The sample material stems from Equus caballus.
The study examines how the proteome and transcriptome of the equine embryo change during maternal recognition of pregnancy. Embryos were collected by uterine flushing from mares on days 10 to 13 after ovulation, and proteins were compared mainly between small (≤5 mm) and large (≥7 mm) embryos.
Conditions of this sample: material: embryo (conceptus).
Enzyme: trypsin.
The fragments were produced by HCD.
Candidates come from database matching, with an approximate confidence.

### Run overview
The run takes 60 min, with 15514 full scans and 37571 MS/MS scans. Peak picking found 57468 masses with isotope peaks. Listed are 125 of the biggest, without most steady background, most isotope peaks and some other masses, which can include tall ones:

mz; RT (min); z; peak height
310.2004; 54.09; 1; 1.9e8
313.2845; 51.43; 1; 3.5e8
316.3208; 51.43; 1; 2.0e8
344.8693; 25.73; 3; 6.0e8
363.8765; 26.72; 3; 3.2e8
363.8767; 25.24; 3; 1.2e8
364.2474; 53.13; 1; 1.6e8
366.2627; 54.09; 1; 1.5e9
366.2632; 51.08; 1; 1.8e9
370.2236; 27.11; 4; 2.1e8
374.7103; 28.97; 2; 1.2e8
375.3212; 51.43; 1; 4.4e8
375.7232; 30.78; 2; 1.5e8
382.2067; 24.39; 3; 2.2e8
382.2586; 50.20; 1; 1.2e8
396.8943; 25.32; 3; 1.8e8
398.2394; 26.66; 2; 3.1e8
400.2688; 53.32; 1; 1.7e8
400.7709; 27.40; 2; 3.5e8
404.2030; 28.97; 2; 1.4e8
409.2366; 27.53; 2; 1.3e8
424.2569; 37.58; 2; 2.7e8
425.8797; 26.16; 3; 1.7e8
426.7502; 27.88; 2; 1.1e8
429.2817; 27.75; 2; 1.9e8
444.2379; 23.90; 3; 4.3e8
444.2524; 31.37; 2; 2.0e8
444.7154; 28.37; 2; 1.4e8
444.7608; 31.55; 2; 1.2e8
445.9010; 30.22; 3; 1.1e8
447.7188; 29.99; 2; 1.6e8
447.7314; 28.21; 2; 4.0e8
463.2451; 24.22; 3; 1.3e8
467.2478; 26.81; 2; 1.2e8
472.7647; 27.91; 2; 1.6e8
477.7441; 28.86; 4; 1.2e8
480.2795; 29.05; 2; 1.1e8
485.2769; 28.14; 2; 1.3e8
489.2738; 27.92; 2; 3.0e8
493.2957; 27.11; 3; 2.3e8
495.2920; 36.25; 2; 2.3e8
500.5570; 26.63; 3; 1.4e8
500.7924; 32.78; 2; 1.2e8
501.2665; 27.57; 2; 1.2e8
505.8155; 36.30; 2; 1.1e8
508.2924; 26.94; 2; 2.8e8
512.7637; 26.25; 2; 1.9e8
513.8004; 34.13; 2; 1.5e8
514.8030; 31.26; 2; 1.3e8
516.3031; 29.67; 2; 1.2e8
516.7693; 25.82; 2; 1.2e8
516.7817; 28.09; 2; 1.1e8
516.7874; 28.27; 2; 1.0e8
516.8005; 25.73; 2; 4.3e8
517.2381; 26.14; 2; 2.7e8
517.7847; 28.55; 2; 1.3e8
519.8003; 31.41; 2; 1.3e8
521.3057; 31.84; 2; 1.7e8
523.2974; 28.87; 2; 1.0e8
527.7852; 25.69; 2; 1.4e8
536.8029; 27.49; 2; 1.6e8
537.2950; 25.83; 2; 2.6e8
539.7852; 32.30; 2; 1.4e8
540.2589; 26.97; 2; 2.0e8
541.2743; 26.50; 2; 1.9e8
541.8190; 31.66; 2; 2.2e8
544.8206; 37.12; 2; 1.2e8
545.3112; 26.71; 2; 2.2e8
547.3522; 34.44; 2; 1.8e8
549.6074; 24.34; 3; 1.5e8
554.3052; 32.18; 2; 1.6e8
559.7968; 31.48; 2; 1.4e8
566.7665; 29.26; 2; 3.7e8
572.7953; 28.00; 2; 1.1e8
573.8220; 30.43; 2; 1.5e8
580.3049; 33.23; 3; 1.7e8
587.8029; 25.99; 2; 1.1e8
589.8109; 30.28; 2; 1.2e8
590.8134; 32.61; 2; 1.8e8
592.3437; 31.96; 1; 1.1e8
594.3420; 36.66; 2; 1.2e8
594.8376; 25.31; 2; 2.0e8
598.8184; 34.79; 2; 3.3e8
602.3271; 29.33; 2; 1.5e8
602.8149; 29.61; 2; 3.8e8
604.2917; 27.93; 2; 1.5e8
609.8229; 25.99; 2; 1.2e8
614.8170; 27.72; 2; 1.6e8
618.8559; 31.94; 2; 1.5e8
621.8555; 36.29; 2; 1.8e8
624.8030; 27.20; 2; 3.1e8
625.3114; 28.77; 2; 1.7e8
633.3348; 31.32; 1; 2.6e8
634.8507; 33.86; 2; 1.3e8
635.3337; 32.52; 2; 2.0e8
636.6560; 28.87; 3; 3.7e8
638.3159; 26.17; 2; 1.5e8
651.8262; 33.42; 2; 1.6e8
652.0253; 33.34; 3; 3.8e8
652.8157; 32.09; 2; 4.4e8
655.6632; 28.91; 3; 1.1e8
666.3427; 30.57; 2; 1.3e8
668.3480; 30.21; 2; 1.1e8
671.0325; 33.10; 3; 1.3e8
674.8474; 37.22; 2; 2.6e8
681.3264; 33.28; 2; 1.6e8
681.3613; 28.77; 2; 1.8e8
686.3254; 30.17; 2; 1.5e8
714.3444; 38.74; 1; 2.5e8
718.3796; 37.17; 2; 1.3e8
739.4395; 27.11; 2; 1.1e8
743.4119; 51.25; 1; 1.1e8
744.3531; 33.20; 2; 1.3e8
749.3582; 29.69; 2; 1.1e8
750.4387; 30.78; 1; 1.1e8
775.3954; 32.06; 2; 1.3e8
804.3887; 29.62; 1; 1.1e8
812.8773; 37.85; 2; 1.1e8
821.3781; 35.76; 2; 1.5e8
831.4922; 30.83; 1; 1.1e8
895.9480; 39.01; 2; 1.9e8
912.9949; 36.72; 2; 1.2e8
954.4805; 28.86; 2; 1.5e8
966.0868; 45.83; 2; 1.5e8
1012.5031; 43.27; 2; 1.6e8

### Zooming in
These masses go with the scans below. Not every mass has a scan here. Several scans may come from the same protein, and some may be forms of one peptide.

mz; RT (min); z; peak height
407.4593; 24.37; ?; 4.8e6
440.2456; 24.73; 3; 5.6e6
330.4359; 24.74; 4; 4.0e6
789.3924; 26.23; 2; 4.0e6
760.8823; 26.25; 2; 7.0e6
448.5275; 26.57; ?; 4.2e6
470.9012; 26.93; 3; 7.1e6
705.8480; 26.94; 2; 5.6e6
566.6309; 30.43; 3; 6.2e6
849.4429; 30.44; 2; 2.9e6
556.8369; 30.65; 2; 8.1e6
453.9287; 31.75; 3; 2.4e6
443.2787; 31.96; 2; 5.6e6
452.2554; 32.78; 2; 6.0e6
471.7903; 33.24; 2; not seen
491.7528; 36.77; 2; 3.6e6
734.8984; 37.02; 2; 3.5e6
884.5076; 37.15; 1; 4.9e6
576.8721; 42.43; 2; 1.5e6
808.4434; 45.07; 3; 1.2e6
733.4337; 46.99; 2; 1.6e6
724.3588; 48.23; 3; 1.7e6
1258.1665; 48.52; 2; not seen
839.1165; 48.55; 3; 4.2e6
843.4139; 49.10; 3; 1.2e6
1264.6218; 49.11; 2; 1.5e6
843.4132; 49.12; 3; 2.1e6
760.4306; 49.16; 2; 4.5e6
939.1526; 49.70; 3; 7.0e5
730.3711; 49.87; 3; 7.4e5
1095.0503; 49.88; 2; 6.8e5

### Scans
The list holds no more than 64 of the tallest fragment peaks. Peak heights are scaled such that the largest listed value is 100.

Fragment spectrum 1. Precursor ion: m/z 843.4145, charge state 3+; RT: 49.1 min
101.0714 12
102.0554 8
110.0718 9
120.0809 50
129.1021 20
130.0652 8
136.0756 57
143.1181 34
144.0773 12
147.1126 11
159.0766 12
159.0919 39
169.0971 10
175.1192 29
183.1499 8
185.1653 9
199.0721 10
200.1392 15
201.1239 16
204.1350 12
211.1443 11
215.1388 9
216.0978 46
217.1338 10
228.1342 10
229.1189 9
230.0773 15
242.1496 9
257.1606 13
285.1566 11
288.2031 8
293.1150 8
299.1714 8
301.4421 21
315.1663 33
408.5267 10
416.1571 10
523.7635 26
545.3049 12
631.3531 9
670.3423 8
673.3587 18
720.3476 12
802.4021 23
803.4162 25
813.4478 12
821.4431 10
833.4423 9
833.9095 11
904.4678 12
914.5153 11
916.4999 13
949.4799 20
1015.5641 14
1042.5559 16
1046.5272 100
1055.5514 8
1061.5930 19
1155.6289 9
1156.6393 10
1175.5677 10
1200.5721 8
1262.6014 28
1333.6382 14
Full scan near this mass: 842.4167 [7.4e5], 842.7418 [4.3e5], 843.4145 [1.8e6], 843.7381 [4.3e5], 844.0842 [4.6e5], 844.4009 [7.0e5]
Candidate: TNVLYELAQYASEPFEQEQLR
Estimated confidence: 0.99
Peak labels: imm Q (101.0714) | imm E (102.0554) | imm F (120.0809) | imm Y (136.0756) | int(AS) (159.0766) | y1 (175.1192) | b2-NH3 (199.0721) | b2 (216.0978) | int(QL) (242.1496) | y2 (288.2031) | int(YE) (293.1150) | b3 (315.1663) | y8++ (523.7635) | y4 (545.3049) | y5 (673.3587) | y6 (802.4021) | b7 (833.4423) | y7 (949.4799) | y8 (1046.5272) | y9 (1175.5677) | y10 (1262.6014) | y11 (1333.6382)

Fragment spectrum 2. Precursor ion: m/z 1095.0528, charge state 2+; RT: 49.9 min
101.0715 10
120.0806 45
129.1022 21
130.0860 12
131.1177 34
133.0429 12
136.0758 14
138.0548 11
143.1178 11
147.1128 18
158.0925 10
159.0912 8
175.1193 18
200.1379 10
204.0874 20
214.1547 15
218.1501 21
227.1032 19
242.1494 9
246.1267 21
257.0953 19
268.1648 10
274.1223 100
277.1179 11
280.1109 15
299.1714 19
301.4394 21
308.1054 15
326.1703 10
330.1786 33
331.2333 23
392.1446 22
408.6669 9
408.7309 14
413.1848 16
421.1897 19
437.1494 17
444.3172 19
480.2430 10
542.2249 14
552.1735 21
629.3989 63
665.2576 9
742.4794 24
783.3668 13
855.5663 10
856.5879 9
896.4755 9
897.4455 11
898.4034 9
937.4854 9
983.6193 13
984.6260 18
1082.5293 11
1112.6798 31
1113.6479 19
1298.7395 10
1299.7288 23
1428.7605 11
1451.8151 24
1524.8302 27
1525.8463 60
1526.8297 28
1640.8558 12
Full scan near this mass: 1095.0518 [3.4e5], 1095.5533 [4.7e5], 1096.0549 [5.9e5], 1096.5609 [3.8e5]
Candidate: LC(cam)FEDPEWEQLIGQILAK
Estimated confidence: 0.99
Peak labels: imm Q (101.0715) | imm F (120.0806) | y1-H2O (129.1022) | y1-NH3 (130.0860) | imm C(cam) (133.0429) | y1 (147.1128) | imm W (159.0912) | y2-H2O (200.1379) | y2 (218.1501) | a2 (246.1267) | b2 (274.1223) | int(IGQ) (299.1714) | y3 (331.2333) | int(FED) (392.1446) | b3 (421.1897) | int(C(cam)FE) (437.1494) | y4 (444.3172) | int(PEWE) (542.2249) | int(C(cam)FED) (552.1735) | y6 (629.3989) | b5 (665.2576) | y7 (742.4794) | int(PEWEQL) (783.3668) | y8 (855.5663) | y9 (983.6193) | y10 (1112.6798) | y11 (1298.7395) | y13 (1524.8302)

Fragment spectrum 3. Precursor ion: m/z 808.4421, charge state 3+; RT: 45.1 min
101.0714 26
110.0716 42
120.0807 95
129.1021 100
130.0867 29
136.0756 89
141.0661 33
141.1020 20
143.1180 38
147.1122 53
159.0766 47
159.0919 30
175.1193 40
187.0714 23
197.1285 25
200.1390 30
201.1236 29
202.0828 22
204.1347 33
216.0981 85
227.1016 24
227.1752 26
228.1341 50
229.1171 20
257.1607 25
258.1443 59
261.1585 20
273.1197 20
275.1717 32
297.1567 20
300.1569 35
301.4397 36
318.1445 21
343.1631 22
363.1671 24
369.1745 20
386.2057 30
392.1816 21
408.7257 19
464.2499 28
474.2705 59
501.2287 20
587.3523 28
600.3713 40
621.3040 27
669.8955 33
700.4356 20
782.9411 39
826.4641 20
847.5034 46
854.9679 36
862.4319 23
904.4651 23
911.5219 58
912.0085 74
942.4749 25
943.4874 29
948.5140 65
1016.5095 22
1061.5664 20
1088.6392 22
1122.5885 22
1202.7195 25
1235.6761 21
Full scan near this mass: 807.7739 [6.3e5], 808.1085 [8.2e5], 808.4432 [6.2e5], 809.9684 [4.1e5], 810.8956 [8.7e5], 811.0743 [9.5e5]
Candidate: ADLNSVLGSPEHLQLFLLAQQK picked at isotope +2
Estimated confidence: 0.99
Peak labels: imm Q (101.0714) | imm H (110.0716) | imm F (120.0807) | y1-H2O (129.1021) | y1-NH3 (130.0867) | y1 (147.1122) | a2 (159.0766) | b2 (187.0714) | y2-H2O (257.1607) | y2-NH3 (258.1443) | y2 (275.1717) | b3 (300.1569) | int(DLN) (343.1631) | y3-NH3 (386.2057) | y4 (474.2705) | b5 (501.2287) | y5 (587.3523) | y11++ (669.8955) | y6 (700.4356) | y13++ (782.9411) | y14++ (826.4641) | y7 (847.5034) | y15++ (854.9679) | y16++ (911.5219) | y19++ (1061.5664) | y9 (1088.6392)

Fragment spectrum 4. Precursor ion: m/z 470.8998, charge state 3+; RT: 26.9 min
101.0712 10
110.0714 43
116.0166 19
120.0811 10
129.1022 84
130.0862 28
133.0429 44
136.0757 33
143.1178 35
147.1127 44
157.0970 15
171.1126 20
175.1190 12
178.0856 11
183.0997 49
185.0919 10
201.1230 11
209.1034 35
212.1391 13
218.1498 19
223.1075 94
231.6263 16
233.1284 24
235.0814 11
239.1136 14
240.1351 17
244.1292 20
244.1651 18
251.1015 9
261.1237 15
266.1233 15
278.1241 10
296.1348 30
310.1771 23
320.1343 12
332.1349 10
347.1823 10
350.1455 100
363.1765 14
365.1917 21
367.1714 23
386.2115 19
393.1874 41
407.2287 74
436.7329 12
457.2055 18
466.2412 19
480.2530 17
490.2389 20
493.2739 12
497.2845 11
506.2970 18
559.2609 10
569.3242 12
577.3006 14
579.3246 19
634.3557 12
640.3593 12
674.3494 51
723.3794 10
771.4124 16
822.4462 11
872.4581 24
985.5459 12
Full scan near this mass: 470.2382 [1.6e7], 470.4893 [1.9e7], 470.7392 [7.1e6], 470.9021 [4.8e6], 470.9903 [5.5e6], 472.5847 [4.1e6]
Candidate: SYETQKPPFDAK
Estimated confidence: 0.99
Peak labels: imm Q (101.0712) | imm F (120.0811) | y1-H2O (129.1022) | y1-NH3 (130.0862) | imm Y (136.0757) | y1 (147.1127) | y2-NH3 (201.1230) | y2 (218.1498) | a2 (223.1075) | b2 (251.1015) | int(PPFD) (457.2055) | y4 (480.2530) | y5 (577.3006) | y6 (674.3494)

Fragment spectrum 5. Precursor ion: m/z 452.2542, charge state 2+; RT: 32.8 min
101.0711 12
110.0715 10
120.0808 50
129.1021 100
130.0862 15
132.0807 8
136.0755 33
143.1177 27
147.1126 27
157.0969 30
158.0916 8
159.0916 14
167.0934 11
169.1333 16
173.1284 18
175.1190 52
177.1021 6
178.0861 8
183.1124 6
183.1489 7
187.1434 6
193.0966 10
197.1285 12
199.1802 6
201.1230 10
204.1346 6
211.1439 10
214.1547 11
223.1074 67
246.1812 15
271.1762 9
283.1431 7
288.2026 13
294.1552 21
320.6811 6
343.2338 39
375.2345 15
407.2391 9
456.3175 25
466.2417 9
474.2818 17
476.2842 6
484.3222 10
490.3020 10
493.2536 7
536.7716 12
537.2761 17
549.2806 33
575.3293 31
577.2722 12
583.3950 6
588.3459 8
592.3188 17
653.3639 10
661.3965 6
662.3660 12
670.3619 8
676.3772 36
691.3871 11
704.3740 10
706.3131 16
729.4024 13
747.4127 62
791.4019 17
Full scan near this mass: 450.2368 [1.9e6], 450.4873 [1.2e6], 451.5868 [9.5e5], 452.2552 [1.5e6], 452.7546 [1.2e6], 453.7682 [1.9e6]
Candidate: GVATTWLR
Estimated confidence: 0.99
Peak labels: a2 (129.1021) | b2 (157.0969) | y1-NH3 (158.0916) | imm W (159.0916) | y1 (175.1190) | y2-NH3 (271.1762) | y2 (288.2026) | y3 (474.2818) | y4 (575.3293) | y5 (676.3772) | y6 (747.4127)

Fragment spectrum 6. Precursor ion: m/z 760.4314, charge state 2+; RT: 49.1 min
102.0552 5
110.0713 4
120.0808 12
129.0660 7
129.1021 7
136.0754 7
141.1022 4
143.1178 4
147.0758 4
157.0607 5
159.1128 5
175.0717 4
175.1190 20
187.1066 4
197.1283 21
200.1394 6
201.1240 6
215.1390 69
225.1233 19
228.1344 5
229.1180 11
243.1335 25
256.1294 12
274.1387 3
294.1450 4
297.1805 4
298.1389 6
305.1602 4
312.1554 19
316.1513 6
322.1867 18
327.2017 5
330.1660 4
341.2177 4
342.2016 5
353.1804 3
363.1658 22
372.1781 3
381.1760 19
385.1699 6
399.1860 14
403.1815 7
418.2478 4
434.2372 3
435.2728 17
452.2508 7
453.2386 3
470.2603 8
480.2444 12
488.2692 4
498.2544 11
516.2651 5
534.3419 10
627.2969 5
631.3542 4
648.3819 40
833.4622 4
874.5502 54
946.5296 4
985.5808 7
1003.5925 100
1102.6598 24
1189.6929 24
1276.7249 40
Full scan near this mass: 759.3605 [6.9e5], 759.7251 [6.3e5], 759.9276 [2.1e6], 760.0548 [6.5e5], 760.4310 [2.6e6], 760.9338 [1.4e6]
Candidate: ELSSVELLNVLFR picked at isotope +1
Estimated confidence: 0.99
Peak labels: a1 (102.0552) | imm F (120.0808) | int(SS-CO) (147.0758) | int(SS-H2O) (157.0607) | int(SV-CO) (159.1128) | int(SS) (175.0717) | y1 (175.1190) | int(SV) (187.1066) | int(LN-CO) (200.1394) | int(LS) (201.1240) | a2 (215.1390) | b2-H2O (225.1233) | int(LN) (228.1344) | int(VE) (229.1180) | b2 (243.1335) | int(SSV-H2O) (256.1294) | int(SSV) (274.1387) | int(SVE-H2O) (298.1389) | y2-NH3 (305.1602) | b3-H2O (312.1554) | int(SVE) (316.1513) | y2 (322.1867) | int(LNV) (327.2017) | b3 (330.1660) | int(LLN) (341.2177) | int(VEL) (342.2016) | b4-H2O (399.1860) | int(SSVE) (403.1815) | y3-NH3 (418.2478) | y3 (435.2728) | int(ELLN) (470.2603) | a5 (488.2692) | b5-H2O (498.2544) | b5 (516.2651) | y4 (534.3419) | b6-H2O (627.2969) | y5-NH3 (631.3542) | y5 (648.3819) | y7 (874.5502) | y8-H2O (985.5808) | y8 (1003.5925) | y9 (1102.6598) | y10 (1189.6929) | y11 (1276.7249)

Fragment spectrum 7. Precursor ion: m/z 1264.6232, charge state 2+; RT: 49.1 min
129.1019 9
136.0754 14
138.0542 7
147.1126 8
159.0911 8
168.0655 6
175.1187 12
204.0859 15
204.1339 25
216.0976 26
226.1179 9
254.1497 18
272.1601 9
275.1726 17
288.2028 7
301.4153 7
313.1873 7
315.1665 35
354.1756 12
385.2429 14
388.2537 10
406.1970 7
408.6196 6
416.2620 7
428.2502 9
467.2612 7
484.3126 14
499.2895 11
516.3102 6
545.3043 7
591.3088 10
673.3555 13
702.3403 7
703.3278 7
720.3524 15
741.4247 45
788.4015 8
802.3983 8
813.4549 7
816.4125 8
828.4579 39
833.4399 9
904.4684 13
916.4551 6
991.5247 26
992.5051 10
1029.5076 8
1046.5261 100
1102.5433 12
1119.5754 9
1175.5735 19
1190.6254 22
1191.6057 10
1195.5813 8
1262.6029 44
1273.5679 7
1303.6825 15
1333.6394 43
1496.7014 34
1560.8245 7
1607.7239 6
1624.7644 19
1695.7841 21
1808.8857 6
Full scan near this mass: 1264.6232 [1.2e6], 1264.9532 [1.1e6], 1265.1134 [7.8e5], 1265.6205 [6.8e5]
The same neutral mass as scan 1, in a different charge state and at about the same time. Recurring here: that scan's y2, y4, y5, y6, y8, y9, y10 and y11.
Candidate: TNVLYELAQYASEPFEQEQLR
Estimated confidence: 0.99
Peak labels: imm Y (136.0754) | y1 (175.1187) | b2 (216.0976) | y2 (288.2028) | int(LAQ) (313.1873) | b3 (315.1665) | int(LYE) (406.1970) | y3 (416.2620) | b4 (428.2502) | y4 (545.3043) | b5 (591.3088) | y5 (673.3555) | b6-H2O (702.3403) | b6-NH3 (703.3278) | b6 (720.3524) | y6 (802.3983) | b7-NH3 (816.4125) | b7 (833.4399) | b8 (904.4684) | y8-NH3 (1029.5076) | y8 (1046.5261) | y9 (1175.5735) | y10 (1262.6029) | y11 (1333.6394) | y12 (1496.7014) | y13-NH3 (1607.7239) | y13 (1624.7644) | y14 (1695.7841) | y15 (1808.8857)

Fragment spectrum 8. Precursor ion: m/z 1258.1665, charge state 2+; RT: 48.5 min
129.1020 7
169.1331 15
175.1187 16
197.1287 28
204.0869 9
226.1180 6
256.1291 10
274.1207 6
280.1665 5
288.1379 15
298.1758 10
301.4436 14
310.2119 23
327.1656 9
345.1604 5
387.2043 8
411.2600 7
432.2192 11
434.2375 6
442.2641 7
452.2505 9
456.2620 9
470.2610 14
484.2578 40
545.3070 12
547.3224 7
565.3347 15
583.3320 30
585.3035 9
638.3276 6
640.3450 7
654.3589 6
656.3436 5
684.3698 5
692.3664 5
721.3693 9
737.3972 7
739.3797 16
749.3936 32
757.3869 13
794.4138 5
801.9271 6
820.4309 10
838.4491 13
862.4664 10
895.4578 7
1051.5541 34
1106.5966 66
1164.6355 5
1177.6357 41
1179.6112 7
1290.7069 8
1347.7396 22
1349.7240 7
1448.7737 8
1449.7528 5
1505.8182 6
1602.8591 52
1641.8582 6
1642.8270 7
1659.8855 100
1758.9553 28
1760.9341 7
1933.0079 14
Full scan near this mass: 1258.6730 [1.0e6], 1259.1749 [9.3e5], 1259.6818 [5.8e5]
Candidate: unassigned

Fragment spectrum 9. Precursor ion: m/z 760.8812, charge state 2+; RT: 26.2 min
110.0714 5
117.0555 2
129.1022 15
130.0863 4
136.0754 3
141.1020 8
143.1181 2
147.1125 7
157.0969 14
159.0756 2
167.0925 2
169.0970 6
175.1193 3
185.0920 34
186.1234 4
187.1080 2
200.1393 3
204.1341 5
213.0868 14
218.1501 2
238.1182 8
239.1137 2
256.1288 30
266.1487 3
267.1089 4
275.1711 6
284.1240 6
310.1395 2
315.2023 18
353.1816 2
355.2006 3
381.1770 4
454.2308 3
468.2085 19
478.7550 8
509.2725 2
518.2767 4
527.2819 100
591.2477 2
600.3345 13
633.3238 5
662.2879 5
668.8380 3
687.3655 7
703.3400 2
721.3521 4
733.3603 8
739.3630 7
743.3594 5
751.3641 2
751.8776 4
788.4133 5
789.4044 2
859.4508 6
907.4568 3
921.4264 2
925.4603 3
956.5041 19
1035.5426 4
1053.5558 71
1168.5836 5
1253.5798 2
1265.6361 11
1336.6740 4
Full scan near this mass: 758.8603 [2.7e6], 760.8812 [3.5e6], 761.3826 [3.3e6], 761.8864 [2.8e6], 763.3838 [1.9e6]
Candidate: SPAPDPPATSPSTPAK
Estimated confidence: 0.99
Peak labels: y1-H2O (129.1022) | y1-NH3 (130.0863) | int(PA-CO) (141.1020) | y1 (147.1125) | a2 (157.0969) | int(PA) (169.0970) | b2 (185.0920) | y2-H2O (200.1393) | int(PD) (213.0868) | y2 (218.1501) | b3-H2O (238.1182) | b3 (256.1288) | int(PAP) (266.1487) | int(APD) (284.1240) | int(PDP) (310.1395) | y3 (315.2023) | b4 (353.1816) | int(PAPD) (381.1770) | int(PPATS) (454.2308) | b5 (468.2085) | y10++ (478.7550) | y11-H2O++ (518.2767) | y11++ (527.2819) | y6 (600.3345) | y13++ (633.3238) | y14++ (668.8380) | y7 (687.3655) | p-H2O++ (751.8776) | y8 (788.4133) | y9 (859.4508) | b10 (921.4264) | y10 (956.5041) | y11-H2O (1035.5426) | y11 (1053.5558) | y12 (1168.5836) | y13 (1265.6361) | y14 (1336.6740)

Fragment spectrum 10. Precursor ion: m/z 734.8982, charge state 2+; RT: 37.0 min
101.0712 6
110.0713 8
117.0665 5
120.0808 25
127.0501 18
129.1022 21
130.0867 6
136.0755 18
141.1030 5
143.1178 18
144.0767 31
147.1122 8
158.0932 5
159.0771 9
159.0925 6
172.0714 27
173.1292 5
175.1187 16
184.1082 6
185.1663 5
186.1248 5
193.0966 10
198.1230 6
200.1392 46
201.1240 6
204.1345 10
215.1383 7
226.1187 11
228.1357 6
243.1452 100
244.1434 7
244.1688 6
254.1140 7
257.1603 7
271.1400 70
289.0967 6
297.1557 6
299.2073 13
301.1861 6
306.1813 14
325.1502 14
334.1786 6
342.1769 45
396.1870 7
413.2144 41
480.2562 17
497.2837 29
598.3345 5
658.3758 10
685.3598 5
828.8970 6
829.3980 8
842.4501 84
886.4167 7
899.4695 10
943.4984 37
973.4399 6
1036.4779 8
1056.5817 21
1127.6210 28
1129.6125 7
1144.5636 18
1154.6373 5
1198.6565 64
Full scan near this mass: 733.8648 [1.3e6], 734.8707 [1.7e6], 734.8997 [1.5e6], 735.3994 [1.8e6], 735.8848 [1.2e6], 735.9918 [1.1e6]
Candidate: (cam)-NVAALTPFTPPQR
Estimated confidence: 0.80
Peak labels: imm Q (101.0712) | imm F (120.0808) | a1 (144.0767) | y1-NH3 (158.0932) | b1 (172.0714) | y1 (175.1187) | int(PQ-CO) (198.1230) | int(LT) (215.1383) | int(PQ) (226.1187) | a2 (243.1452) | b2-NH3 (254.1140) | b2 (271.1400) | b3-NH3 (325.1502) | b3 (342.1769) | b4-NH3 (396.1870) | b4 (413.2144) | y4-NH3 (480.2562) | y4 (497.2837) | y5 (598.3345) | y7 (842.4501) | y8 (943.4984) | y9 (1056.5817) | y10 (1127.6210) | y11 (1198.6565)

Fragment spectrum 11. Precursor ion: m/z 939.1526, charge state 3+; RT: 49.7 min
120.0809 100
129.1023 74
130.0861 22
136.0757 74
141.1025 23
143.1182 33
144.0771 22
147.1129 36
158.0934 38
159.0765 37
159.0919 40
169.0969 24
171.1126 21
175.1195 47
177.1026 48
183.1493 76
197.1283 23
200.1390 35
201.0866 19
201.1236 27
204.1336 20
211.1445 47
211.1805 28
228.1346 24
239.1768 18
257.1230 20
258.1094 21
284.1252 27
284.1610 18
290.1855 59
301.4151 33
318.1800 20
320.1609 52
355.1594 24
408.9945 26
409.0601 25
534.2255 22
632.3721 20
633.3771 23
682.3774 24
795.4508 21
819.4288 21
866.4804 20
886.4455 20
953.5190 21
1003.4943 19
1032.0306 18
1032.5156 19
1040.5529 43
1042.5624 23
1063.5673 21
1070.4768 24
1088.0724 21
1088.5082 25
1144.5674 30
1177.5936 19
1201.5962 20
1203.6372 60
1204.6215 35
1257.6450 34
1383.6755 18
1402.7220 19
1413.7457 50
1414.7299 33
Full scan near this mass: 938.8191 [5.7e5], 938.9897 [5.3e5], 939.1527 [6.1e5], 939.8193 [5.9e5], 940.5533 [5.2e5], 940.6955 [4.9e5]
Candidate: GPEAPSSFDLSLVTPIYSSALSSFLTK picked at isotope +1
Estimated confidence: 0.90
Peak labels: imm F (120.0809) | y1-H2O (129.1023) | y1-NH3 (130.0861) | imm Y (136.0757) | y1 (147.1129) | b3 (284.1252) | b4 (355.1594) | y6 (682.3774) | y7 (795.4508) | y9 (953.5190) | y10 (1040.5529) | b11-H2O (1070.4768) | b11 (1088.5082) | b12 (1201.5962) | y11 (1203.6372) | y24-NH3++ (1257.6450) | b14-H2O (1383.6755) | y13 (1413.7457)

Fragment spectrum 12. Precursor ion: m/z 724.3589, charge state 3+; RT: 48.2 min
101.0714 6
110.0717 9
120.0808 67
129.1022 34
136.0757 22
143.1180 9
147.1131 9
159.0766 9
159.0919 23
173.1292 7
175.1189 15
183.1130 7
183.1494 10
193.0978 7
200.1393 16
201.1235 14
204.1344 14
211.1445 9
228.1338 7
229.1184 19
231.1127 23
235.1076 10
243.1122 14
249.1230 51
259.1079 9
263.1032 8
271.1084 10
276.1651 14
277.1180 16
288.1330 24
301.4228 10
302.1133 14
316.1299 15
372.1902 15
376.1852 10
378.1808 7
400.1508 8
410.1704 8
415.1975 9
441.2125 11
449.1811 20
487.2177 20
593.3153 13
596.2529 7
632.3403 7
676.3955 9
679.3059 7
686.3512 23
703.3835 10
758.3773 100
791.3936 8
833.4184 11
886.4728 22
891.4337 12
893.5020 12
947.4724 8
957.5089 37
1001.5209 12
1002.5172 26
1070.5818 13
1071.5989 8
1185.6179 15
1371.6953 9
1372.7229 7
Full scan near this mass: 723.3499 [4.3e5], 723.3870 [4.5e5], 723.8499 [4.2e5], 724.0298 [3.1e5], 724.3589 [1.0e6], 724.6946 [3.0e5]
Candidate: EFLDFFWDIAKPQQETR picked at isotope +1
Estimated confidence: 0.99
Peak labels: imm Q (101.0714) | imm F (120.0808) | imm W (159.0919) | y1 (175.1189) | int(AK) (200.1393) | int(LD-CO) (201.1235) | int(LD) (229.1184) | int(DF-CO) (235.1076) | a2 (249.1230) | b2-H2O (259.1079) | int(DF) (263.1032) | y2 (276.1651) | b2 (277.1180) | int(WD) (302.1133) | b3-H2O (372.1902) | int(FLD) (376.1852) | int(DFF) (410.1704) | int(WDI) (415.1975) | int(FWD) (449.1811) | b4-H2O (487.2177) | y10++ (593.3153) | y11++ (686.3512) | y6 (758.3773) | y13++ (833.4184) | y7 (886.4728) | y15++ (947.4724) | y8 (957.5089) | y9 (1070.5818) | y10 (1185.6179) | y11 (1371.6953)

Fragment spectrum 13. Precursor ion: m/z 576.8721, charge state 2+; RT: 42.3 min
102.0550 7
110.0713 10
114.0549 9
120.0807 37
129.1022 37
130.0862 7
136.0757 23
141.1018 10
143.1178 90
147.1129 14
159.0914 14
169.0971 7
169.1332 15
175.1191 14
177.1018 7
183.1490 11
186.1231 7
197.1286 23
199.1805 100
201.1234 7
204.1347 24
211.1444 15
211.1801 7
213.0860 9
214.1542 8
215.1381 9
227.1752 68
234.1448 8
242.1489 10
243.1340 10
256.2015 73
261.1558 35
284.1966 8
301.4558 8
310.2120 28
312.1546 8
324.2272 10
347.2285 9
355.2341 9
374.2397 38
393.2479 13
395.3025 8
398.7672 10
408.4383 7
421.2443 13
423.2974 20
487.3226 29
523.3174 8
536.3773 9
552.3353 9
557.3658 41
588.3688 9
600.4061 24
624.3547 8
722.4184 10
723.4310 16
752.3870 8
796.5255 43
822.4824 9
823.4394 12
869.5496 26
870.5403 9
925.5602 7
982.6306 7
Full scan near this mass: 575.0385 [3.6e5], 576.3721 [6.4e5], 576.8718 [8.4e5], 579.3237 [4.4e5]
Candidate: (cam)-LLGAALPLLSK
Estimated confidence: 0.30
Peak labels: y1-H2O (129.1022) | y1-NH3 (130.0862) | a1 (143.1178) | y1 (147.1129) | y2 (234.1448) | int(LGA) (242.1489) | a2 (256.2015) | b2 (284.1966) | int(LPL) (324.2272) | y3 (347.2285) | y5 (557.3658) | y9 (869.5496) | y10 (982.6306)

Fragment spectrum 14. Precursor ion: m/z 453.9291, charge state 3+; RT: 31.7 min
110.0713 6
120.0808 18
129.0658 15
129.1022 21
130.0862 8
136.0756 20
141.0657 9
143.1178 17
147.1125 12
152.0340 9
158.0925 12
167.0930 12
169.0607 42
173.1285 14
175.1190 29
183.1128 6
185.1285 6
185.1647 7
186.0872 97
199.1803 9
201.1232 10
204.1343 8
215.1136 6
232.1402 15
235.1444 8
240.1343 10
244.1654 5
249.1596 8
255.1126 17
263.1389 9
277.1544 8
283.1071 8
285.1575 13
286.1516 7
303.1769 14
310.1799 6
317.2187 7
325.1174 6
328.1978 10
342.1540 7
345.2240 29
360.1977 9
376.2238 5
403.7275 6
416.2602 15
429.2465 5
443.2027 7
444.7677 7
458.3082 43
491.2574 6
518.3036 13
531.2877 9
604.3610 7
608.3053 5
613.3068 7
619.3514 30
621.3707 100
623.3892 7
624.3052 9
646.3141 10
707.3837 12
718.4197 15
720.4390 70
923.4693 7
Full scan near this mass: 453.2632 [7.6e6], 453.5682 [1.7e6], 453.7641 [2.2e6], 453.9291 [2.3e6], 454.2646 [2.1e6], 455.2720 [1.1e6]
Candidate: NPFLAVVTTNRK
Estimated confidence: 0.90
Peak labels: imm F (120.0808) | y1-H2O (129.1022) | y1-NH3 (130.0862) | y1 (147.1125) | y5++ (310.1799) | y8++ (444.7677) | y4 (518.3036) | y5 (619.3514) | y6 (718.4197)

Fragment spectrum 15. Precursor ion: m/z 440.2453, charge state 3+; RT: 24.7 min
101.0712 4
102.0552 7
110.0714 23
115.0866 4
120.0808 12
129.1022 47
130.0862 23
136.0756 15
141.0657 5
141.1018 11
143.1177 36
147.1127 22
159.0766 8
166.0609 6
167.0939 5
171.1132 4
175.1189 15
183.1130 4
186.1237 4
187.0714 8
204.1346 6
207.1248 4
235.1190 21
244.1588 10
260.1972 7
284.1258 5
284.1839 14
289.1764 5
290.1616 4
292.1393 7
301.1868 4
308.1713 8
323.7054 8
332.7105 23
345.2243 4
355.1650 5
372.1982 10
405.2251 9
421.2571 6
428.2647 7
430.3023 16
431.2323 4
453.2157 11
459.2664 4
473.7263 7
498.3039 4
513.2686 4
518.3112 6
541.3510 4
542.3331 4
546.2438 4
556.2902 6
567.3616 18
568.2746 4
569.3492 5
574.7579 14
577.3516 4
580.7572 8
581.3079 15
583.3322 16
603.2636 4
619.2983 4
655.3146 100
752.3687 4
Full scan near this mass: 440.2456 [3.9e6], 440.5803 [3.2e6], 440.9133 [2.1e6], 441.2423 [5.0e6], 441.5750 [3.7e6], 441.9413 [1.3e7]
Candidate: SGARPADPHGLLK
Estimated confidence: 0.99
Peak labels: imm H (110.0714) | y1-H2O (129.1022) | y1-NH3 (130.0862) | y1 (147.1127) | y2 (260.1972) | int(PAD) (284.1258) | y5++ (284.1839) | int(PHG) (292.1393) | int(HGL) (308.1713) | y6++ (332.7105) | b4 (372.1982) | int(PHGL) (405.2251) | int(HGLL) (421.2571) | y4 (430.3023) | b10++ (473.7263) | int(PHGLL) (518.3112) | y5 (567.3616) | b7 (655.3146) | b8 (752.3687)

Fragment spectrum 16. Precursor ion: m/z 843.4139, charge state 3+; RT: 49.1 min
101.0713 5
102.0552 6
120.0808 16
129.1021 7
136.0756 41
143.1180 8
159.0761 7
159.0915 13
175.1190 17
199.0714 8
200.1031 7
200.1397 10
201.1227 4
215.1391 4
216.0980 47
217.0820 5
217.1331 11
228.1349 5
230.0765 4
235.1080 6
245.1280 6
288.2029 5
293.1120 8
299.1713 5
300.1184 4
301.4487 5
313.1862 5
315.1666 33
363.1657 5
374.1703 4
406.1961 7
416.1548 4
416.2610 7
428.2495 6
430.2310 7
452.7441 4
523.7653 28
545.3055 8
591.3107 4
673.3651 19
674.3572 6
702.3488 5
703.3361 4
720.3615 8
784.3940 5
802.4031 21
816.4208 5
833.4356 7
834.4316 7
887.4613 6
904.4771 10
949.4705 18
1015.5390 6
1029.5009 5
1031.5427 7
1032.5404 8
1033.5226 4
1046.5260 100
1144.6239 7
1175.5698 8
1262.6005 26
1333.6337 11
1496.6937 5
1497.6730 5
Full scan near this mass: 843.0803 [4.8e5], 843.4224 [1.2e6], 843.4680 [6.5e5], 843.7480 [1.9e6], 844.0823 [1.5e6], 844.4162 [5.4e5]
Same precursor as scan 1 and at about the same time. Recurring here: scan 1's y5, y6, y7, y8, y8++, y9, y10 and y11.
Candidate: TNVLYELAQYASEPFEQEQLR
Estimated confidence: 0.99
Peak labels: imm Q (101.0713) | imm E (102.0552) | imm F (120.0808) | imm Y (136.0756) | int(AS) (159.0761) | y1 (175.1190) | b2-NH3 (199.0714) | int(AQ) (200.1031) | b2 (216.0980) | int(SE) (217.0820) | int(PF-CO) (217.1331) | int(YA) (235.1080) | int(PF) (245.1280) | y2 (288.2029) | int(YE) (293.1120) | int(LAQ) (313.1862) | b3 (315.1666) | int(AQY) (363.1657) | int(EPF) (374.1703) | int(LYE) (406.1961) | y3 (416.2610) | b4 (428.2495) | y8++ (523.7653) | y4 (545.3055) | b5 (591.3107) | y5 (673.3651) | b6-H2O (702.3488) | b6-NH3 (703.3361) | b6 (720.3615) | y6-H2O (784.3940) | y6 (802.4031) | b7-NH3 (816.4208) | b7 (833.4356) | b7 isotope (834.4316) | b8-NH3 (887.4613) | b8 (904.4771) | y7 (949.4705) | y8-NH3 (1029.5009) | b9 (1032.5404) | y8 (1046.5260) | y9 (1175.5698) | y10 (1262.6005) | y11 (1333.6337) | y12 (1496.6937)

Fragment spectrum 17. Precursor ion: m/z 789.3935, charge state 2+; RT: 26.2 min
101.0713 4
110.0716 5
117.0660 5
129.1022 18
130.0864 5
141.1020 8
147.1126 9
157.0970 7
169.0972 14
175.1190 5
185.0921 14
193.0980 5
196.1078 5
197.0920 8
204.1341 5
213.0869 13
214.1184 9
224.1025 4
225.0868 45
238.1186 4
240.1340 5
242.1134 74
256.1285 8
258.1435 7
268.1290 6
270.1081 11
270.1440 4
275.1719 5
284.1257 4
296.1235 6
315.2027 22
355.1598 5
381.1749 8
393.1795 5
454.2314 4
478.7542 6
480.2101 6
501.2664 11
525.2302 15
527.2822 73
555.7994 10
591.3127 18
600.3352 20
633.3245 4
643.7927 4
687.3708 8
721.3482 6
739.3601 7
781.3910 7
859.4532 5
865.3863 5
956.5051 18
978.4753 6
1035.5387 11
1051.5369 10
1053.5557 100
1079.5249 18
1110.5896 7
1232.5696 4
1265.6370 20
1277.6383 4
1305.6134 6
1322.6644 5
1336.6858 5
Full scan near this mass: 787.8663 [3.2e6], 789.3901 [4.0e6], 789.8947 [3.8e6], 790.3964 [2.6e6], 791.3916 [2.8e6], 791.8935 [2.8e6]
Against scan 9, this peptide measures about 57.02 Da heavier. The peaks in common include scan 9's y9, y10, y10++, y11, y11++, y13, y13++ and y14. Shifted by that mass: scan 9's b2 to 242.1134, b5 to 525.2302.
Candidate: (cam)-SPAPDPPATSPSTPAK
Estimated confidence: 0.55
Lower-ranked matches: SPAPD(cam)PPATSPSTPAK (confidence 0.05)
The doubt is over which residue is modified.
Peak labels under the best match: a1 (117.0660) | y1-H2O (129.1022) | y1-NH3 (130.0864) | int(PA-CO) (141.1020) | y1 (147.1126) | int(SP-CO) (157.0970) | int(PA) (169.0972) | int(SP) (185.0921) | int(PD) (213.0869) | a2 (214.1184) | b2-H2O (224.1025) | b2 (242.1134) | int(PAT) (270.1440) | int(APD) (284.1257) | y3 (315.2027) | int(PAPD) (381.1749) | int(PPATS) (454.2314) | y10++ (478.7542) | b5 (525.2302) | y11++ (527.2822) | y6 (600.3352) | y13++ (633.3245) | y7 (687.3708) | y9 (859.4532) | y10 (956.5051) | y11-H2O (1035.5387) | y11 (1053.5557) | y13 (1265.6370) | y14 (1336.6858)

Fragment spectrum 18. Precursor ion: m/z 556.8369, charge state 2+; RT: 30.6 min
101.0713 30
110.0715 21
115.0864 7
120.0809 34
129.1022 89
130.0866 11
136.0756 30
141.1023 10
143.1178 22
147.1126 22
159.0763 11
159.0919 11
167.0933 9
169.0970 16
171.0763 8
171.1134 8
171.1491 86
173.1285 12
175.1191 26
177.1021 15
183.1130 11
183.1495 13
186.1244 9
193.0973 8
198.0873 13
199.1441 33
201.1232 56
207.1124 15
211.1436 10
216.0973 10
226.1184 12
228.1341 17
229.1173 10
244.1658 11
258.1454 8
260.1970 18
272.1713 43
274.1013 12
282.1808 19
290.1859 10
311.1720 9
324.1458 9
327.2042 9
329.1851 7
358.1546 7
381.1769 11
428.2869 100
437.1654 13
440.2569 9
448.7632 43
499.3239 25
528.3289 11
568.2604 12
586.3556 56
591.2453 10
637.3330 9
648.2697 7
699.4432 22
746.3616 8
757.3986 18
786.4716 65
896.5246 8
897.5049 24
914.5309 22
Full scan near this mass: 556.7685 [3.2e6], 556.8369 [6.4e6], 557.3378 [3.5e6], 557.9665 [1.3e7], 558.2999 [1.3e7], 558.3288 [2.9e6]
Candidate: VVQSLSAPALK
Estimated confidence: 0.99
Peak labels: imm Q (101.0713) | y1-H2O (129.1022) | y1-NH3 (130.0866) | int(AP-CO) (141.1023) | y1 (147.1126) | int(SA) (159.0763) | int(AP) (169.0970) | a2 (171.1491) | int(SL-CO) (173.1285) | int(SL-H2O) (183.1130) | int(QS-H2O) (198.0873) | b2 (199.1441) | int(SL) (201.1232) | int(QS) (216.0973) | int(VQ) (228.1341) | y2 (260.1970) | int(PAL) (282.1808) | b3 (327.2042) | y4 (428.2869) | y9-H2O++ (448.7632) | y5 (499.3239) | y6 (586.3556) | y7 (699.4432) | y8 (786.4716) | y9-H2O (896.5246) | y9-NH3 (897.5049) | y9 (914.5309)

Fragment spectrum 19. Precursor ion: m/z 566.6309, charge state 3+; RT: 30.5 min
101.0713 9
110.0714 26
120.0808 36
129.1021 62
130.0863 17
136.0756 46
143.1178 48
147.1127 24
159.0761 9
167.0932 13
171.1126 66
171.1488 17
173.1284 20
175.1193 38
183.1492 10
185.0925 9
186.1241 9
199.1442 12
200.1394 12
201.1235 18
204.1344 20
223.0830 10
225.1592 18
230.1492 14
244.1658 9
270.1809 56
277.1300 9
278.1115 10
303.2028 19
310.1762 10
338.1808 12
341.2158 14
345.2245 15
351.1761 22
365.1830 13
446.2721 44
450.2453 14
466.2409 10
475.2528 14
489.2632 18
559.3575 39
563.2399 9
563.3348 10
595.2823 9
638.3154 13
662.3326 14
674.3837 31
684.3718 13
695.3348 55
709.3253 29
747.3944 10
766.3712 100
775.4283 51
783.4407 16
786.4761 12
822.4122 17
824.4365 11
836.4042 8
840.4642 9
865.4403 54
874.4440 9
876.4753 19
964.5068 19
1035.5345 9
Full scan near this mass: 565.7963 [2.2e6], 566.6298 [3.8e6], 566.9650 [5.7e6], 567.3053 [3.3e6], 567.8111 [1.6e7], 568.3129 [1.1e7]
Candidate: TVHQENLTTDLTAVR
Estimated confidence: 0.99
Peak labels: imm Q (101.0713) | imm H (110.0714) | a2 (173.1284) | y1 (175.1193) | b2 (201.1235) | b3 (338.1808) | y3 (345.2245) | y4 (446.2721) | b4 (466.2409) | y5 (559.3575) | b5 (595.2823) | y6 (674.3837) | b6 (709.3253) | y7 (775.4283) | b7 (822.4122) | y8 (876.4753)

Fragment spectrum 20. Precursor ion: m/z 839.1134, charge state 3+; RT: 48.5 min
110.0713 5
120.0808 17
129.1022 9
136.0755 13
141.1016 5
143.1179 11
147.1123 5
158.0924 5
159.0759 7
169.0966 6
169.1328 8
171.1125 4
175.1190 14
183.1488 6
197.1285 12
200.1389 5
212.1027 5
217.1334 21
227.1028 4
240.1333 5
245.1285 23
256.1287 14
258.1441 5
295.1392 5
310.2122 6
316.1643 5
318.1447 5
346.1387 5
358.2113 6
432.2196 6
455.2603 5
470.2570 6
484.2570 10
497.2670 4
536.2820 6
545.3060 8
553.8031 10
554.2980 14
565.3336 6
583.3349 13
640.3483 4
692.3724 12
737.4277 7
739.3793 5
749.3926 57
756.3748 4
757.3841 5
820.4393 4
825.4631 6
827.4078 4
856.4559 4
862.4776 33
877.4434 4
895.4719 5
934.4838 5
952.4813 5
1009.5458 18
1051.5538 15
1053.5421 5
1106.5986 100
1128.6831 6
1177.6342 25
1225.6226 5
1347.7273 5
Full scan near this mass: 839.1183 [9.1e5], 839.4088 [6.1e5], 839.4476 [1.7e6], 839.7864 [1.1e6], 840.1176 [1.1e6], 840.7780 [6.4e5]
Candidate: unknown

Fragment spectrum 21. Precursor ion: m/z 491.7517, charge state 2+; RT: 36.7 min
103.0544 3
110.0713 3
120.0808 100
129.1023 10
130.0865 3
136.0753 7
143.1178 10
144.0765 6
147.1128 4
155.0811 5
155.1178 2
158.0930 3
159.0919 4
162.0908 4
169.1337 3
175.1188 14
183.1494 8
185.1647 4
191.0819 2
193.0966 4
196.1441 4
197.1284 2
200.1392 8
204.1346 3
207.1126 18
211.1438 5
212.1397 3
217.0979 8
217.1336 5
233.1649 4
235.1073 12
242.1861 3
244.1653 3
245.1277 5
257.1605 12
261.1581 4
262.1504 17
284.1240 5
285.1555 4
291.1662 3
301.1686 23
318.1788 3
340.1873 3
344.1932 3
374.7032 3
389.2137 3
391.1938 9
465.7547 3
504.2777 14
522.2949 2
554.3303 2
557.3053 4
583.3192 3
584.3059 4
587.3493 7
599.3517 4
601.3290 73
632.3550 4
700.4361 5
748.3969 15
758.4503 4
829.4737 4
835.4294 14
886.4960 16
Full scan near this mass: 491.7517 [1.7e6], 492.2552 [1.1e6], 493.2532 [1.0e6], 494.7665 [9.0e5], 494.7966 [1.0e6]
Candidate: FSFPLESR
Estimated confidence: 0.99
Peak labels: imm F (120.0808) | y1-NH3 (158.0930) | y1 (175.1188) | int(PL-CO) (183.1494) | a2 (207.1126) | int(PL) (211.1438) | b2-H2O (217.0979) | int(FP-CO) (217.1336) | b2 (235.1073) | int(FP) (245.1277) | y2 (262.1504) | y5++ (301.1686) | int(PLE) (340.1873) | y6++ (374.7032) | y3 (391.1938) | y4 (504.2777) | y5-H2O (583.3192) | y5-NH3 (584.3059) | y5 (601.3290) | y6 (748.3969) | y7 (835.4294)

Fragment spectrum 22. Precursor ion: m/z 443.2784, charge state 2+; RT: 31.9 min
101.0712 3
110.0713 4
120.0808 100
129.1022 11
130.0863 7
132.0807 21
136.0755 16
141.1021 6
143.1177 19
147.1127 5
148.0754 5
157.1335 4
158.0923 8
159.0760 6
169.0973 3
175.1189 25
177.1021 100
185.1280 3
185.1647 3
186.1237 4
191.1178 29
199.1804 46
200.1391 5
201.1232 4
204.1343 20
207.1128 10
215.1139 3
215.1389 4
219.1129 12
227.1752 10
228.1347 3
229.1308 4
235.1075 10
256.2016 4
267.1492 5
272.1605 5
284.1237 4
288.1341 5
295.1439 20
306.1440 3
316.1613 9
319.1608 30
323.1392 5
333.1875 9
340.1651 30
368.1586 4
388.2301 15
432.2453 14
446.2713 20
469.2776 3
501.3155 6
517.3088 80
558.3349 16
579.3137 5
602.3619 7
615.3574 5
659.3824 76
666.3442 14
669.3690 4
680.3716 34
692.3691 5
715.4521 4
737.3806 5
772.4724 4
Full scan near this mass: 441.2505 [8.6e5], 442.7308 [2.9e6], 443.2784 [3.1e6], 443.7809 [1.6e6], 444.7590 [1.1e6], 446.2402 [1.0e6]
Candidate: LITGLGVGR
Estimated confidence: 0.99
Peak labels: y1-NH3 (158.0923) | y1 (175.1189) | a2 (199.1804) | y2-NH3 (215.1139) | b2 (227.1752) | int(GLG) (228.1347) | int(ITG) (272.1605) | y4 (388.2301) | y5 (501.3155) | y6 (558.3349) | y7 (659.3824) | y8 (772.4724)

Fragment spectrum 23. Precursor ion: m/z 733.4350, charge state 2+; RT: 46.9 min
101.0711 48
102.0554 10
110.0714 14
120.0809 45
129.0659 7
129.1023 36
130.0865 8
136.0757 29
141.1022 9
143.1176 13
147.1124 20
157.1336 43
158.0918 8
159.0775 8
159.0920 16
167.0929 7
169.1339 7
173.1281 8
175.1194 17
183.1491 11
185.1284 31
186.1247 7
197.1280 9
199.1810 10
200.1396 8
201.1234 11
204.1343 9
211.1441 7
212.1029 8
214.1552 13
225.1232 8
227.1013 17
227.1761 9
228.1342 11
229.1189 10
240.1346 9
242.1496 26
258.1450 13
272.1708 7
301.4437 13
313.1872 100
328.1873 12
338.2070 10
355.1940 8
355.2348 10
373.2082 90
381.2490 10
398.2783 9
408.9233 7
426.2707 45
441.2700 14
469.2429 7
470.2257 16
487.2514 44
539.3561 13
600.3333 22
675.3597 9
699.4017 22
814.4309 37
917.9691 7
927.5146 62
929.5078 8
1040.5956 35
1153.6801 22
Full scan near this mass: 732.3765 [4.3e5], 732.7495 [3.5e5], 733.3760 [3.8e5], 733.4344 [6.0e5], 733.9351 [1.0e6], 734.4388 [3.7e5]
Candidate: ALQLILDVLNPEK
Estimated confidence: 0.99
Peak labels: imm Q (101.0711) | imm E (102.0554) | y1-H2O (129.1023) | y1-NH3 (130.0865) | y1 (147.1124) | a2 (157.1336) | b2 (185.1284) | int(LI-CO) (199.1810) | int(LN-CO) (200.1396) | int(LD-CO) (201.1234) | int(NP) (212.1029) | int(LQ-CO) (214.1552) | int(PE) (227.1013) | int(LI) (227.1761) | int(LN) (228.1342) | int(LD) (229.1189) | int(LQ) (242.1496) | y2-H2O (258.1450) | b3 (313.1872) | int(LDV) (328.1873) | y3-H2O (355.1940) | int(LQL) (355.2348) | y3 (373.2082) | a4 (398.2783) | b4 (426.2707) | int(ILDV) (441.2700) | y4-H2O (469.2429) | y4-NH3 (470.2257) | y4 (487.2514) | b5 (539.3561) | y5 (600.3333) | y6 (699.4017) | y7 (814.4309) | y8 (927.5146) | y9 (1040.5956) | y10 (1153.6801)

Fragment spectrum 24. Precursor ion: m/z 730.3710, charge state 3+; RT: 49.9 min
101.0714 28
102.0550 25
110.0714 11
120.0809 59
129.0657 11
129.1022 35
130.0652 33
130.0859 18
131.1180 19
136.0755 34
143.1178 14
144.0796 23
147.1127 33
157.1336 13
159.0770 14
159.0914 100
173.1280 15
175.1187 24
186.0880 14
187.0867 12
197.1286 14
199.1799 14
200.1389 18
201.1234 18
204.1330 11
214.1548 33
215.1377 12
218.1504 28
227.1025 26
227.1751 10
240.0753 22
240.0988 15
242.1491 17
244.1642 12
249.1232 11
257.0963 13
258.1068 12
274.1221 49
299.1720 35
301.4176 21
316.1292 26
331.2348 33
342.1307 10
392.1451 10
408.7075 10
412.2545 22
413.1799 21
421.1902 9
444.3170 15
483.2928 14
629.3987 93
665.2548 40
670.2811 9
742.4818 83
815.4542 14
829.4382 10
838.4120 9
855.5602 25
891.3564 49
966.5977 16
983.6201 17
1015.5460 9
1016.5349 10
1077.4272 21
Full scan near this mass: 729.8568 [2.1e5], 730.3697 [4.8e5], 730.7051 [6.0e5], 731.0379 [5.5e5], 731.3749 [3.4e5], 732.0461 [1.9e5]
Same neutral mass as scan 2, in a different charge state and at about the same time. The peaks in common include scan 2's y1, y2, y3, y4, y6, y7, y8 and y9.
Candidate: LC(cam)FEDPEWEQLIGQILAK
Estimated confidence: 0.99
Peak labels: imm Q (101.0714) | imm E (102.0550) | imm F (120.0809) | y1-H2O (129.1022) | y1-NH3 (130.0859) | y1 (147.1127) | imm W (159.0914) | int(GQ) (186.0880) | int(LI-CO) (199.1799) | y2-H2O (200.1389) | y2-NH3 (201.1234) | int(QL-CO) (214.1548) | y2 (218.1504) | int(PE) (227.1025) | int(LI) (227.1751) | int(EQ-H2O) (240.0988) | int(QL) (242.1491) | int(EQ) (258.1068) | b2 (274.1221) | int(IGQ) (299.1720) | int(EW) (316.1292) | y3 (331.2348) | int(EDP) (342.1307) | int(FED) (392.1451) | int(QLIG) (412.2545) | int(PEW) (413.1799) | b3 (421.1902) | y4 (444.3170) | y6 (629.3987) | b5 (665.2548) | int(PEWEQ) (670.2811) | y7 (742.4818) | y8 (855.5602) | b7 (891.3564) | y9-NH3 (966.5977) | y9 (983.6201) | b8 (1077.4272)

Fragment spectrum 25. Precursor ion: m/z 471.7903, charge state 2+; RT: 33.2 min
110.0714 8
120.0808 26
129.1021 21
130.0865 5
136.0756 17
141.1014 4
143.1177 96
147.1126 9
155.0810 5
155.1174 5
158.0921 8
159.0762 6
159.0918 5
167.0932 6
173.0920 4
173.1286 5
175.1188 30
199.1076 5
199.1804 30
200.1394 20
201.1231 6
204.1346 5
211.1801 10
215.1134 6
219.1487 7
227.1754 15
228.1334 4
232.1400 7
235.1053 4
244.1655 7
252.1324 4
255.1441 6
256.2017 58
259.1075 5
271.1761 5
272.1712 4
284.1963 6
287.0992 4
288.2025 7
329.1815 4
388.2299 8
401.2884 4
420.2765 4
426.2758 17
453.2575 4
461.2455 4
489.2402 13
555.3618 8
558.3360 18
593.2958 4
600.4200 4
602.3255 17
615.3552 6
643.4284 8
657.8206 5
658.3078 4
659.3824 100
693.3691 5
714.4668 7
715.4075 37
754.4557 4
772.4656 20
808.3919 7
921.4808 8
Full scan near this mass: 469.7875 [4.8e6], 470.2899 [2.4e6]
Relative to scan 22, this peptide measures about 57.02 Da heavier. Shared peaks include that scan's y1, y4, y6, y7 and y8. Shifted by that mass: that scan's b2 to 284.1963.
Candidate: (cam)-LITGLGVGR
Estimated confidence: 0.85
Peak labels: a1 (143.1177) | y1-NH3 (158.0921) | int(TG) (159.0762) | y1 (175.1188) | y2-NH3 (215.1134) | int(GLG) (228.1334) | y2 (232.1400) | a2 (256.2017) | b2 (284.1963) | int(TGLG) (329.1815) | y4 (388.2299) | y6 (558.3360) | y7 (659.3824) | y8-H2O (754.4557) | y8 (772.4656)

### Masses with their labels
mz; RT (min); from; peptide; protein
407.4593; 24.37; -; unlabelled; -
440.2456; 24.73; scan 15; SGARPADPHGLLK; MYBBP1A
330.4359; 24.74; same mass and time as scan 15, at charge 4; SGARPADPHGLLK; MYBBP1A
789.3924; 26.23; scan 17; (cam)-SPAPDPPATSPSTPAK (uncertain); MYBBP1A, if the peptide is right
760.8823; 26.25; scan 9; SPAPDPPATSPSTPAK; MYBBP1A
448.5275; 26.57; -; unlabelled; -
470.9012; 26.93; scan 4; SYETQKPPFDAK; POR
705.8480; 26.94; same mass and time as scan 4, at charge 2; SYETQKPPFDAK; POR
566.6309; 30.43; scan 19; TVHQENLTTDLTAVR; MYBBP1A
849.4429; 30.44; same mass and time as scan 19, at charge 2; TVHQENLTTDLTAVR; MYBBP1A
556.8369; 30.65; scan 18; VVQSLSAPALK; MYBBP1A
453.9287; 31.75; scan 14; NPFLAVVTTNRK; POR
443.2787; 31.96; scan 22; LITGLGVGR; MYBBP1A
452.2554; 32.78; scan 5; GVATTWLR; POR
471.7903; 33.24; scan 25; (cam)-LITGLGVGR; MYBBP1A
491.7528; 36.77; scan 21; FSFPLESR; MYBBP1A
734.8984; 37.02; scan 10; (cam)-NVAALTPFTPPQR (uncertain); MYBBP1A, if the peptide is right
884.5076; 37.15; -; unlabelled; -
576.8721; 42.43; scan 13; (cam)-LLGAALPLLSK (only a guess); MYBBP1A, if the peptide is right
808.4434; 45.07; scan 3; ADLNSVLGSPEHLQLFLLAQQK picked at isotope +2; MYBBP1A
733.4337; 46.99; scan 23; ALQLILDVLNPEK; MYBBP1A
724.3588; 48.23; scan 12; EFLDFFWDIAKPQQETR picked at isotope +1; MYBBP1A
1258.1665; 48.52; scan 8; unlabelled; -
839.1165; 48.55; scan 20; unlabelled; -
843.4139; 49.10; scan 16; TNVLYELAQYASEPFEQEQLR; POR
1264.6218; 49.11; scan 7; TNVLYELAQYASEPFEQEQLR; POR
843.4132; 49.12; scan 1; TNVLYELAQYASEPFEQEQLR; POR
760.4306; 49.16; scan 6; ELSSVELLNVLFR picked at isotope +1; MYBBP1A
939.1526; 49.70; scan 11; GPEAPSSFDLSLVTPIYSSALSSFLTK picked at isotope +1; MYBBP1A
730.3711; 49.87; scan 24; LC(cam)FEDPEWEQLIGQILAK; MYBBP1A
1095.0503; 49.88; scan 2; LC(cam)FEDPEWEQLIGQILAK; MYBBP1A

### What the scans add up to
- Scans 1, 4, 5, 7, 14 and 16: 4 peptides of NADPH--cytochrome P450 reductase (POR, A0A9L0S2P0). These scans cover residues 327-350, 442-462 and 547-554 of its 737 residues.
- Scans 2, 3, 6, 9, 11, 12, 15, 18, 19, 21, 22, 23, 24 and 25: 12 peptides of MYB binding protein 1a (MYBBP1A, A0A9L0STM6). These scans cover residues 264-276, 280-296, 323-331, 449-470, 640-650, 747-754, 933-945, 1210-1236, 1295-1312, 1332-1359 and 1484-1499 of its 1668 residues. Scans 10, 13 and 17 may belong here too.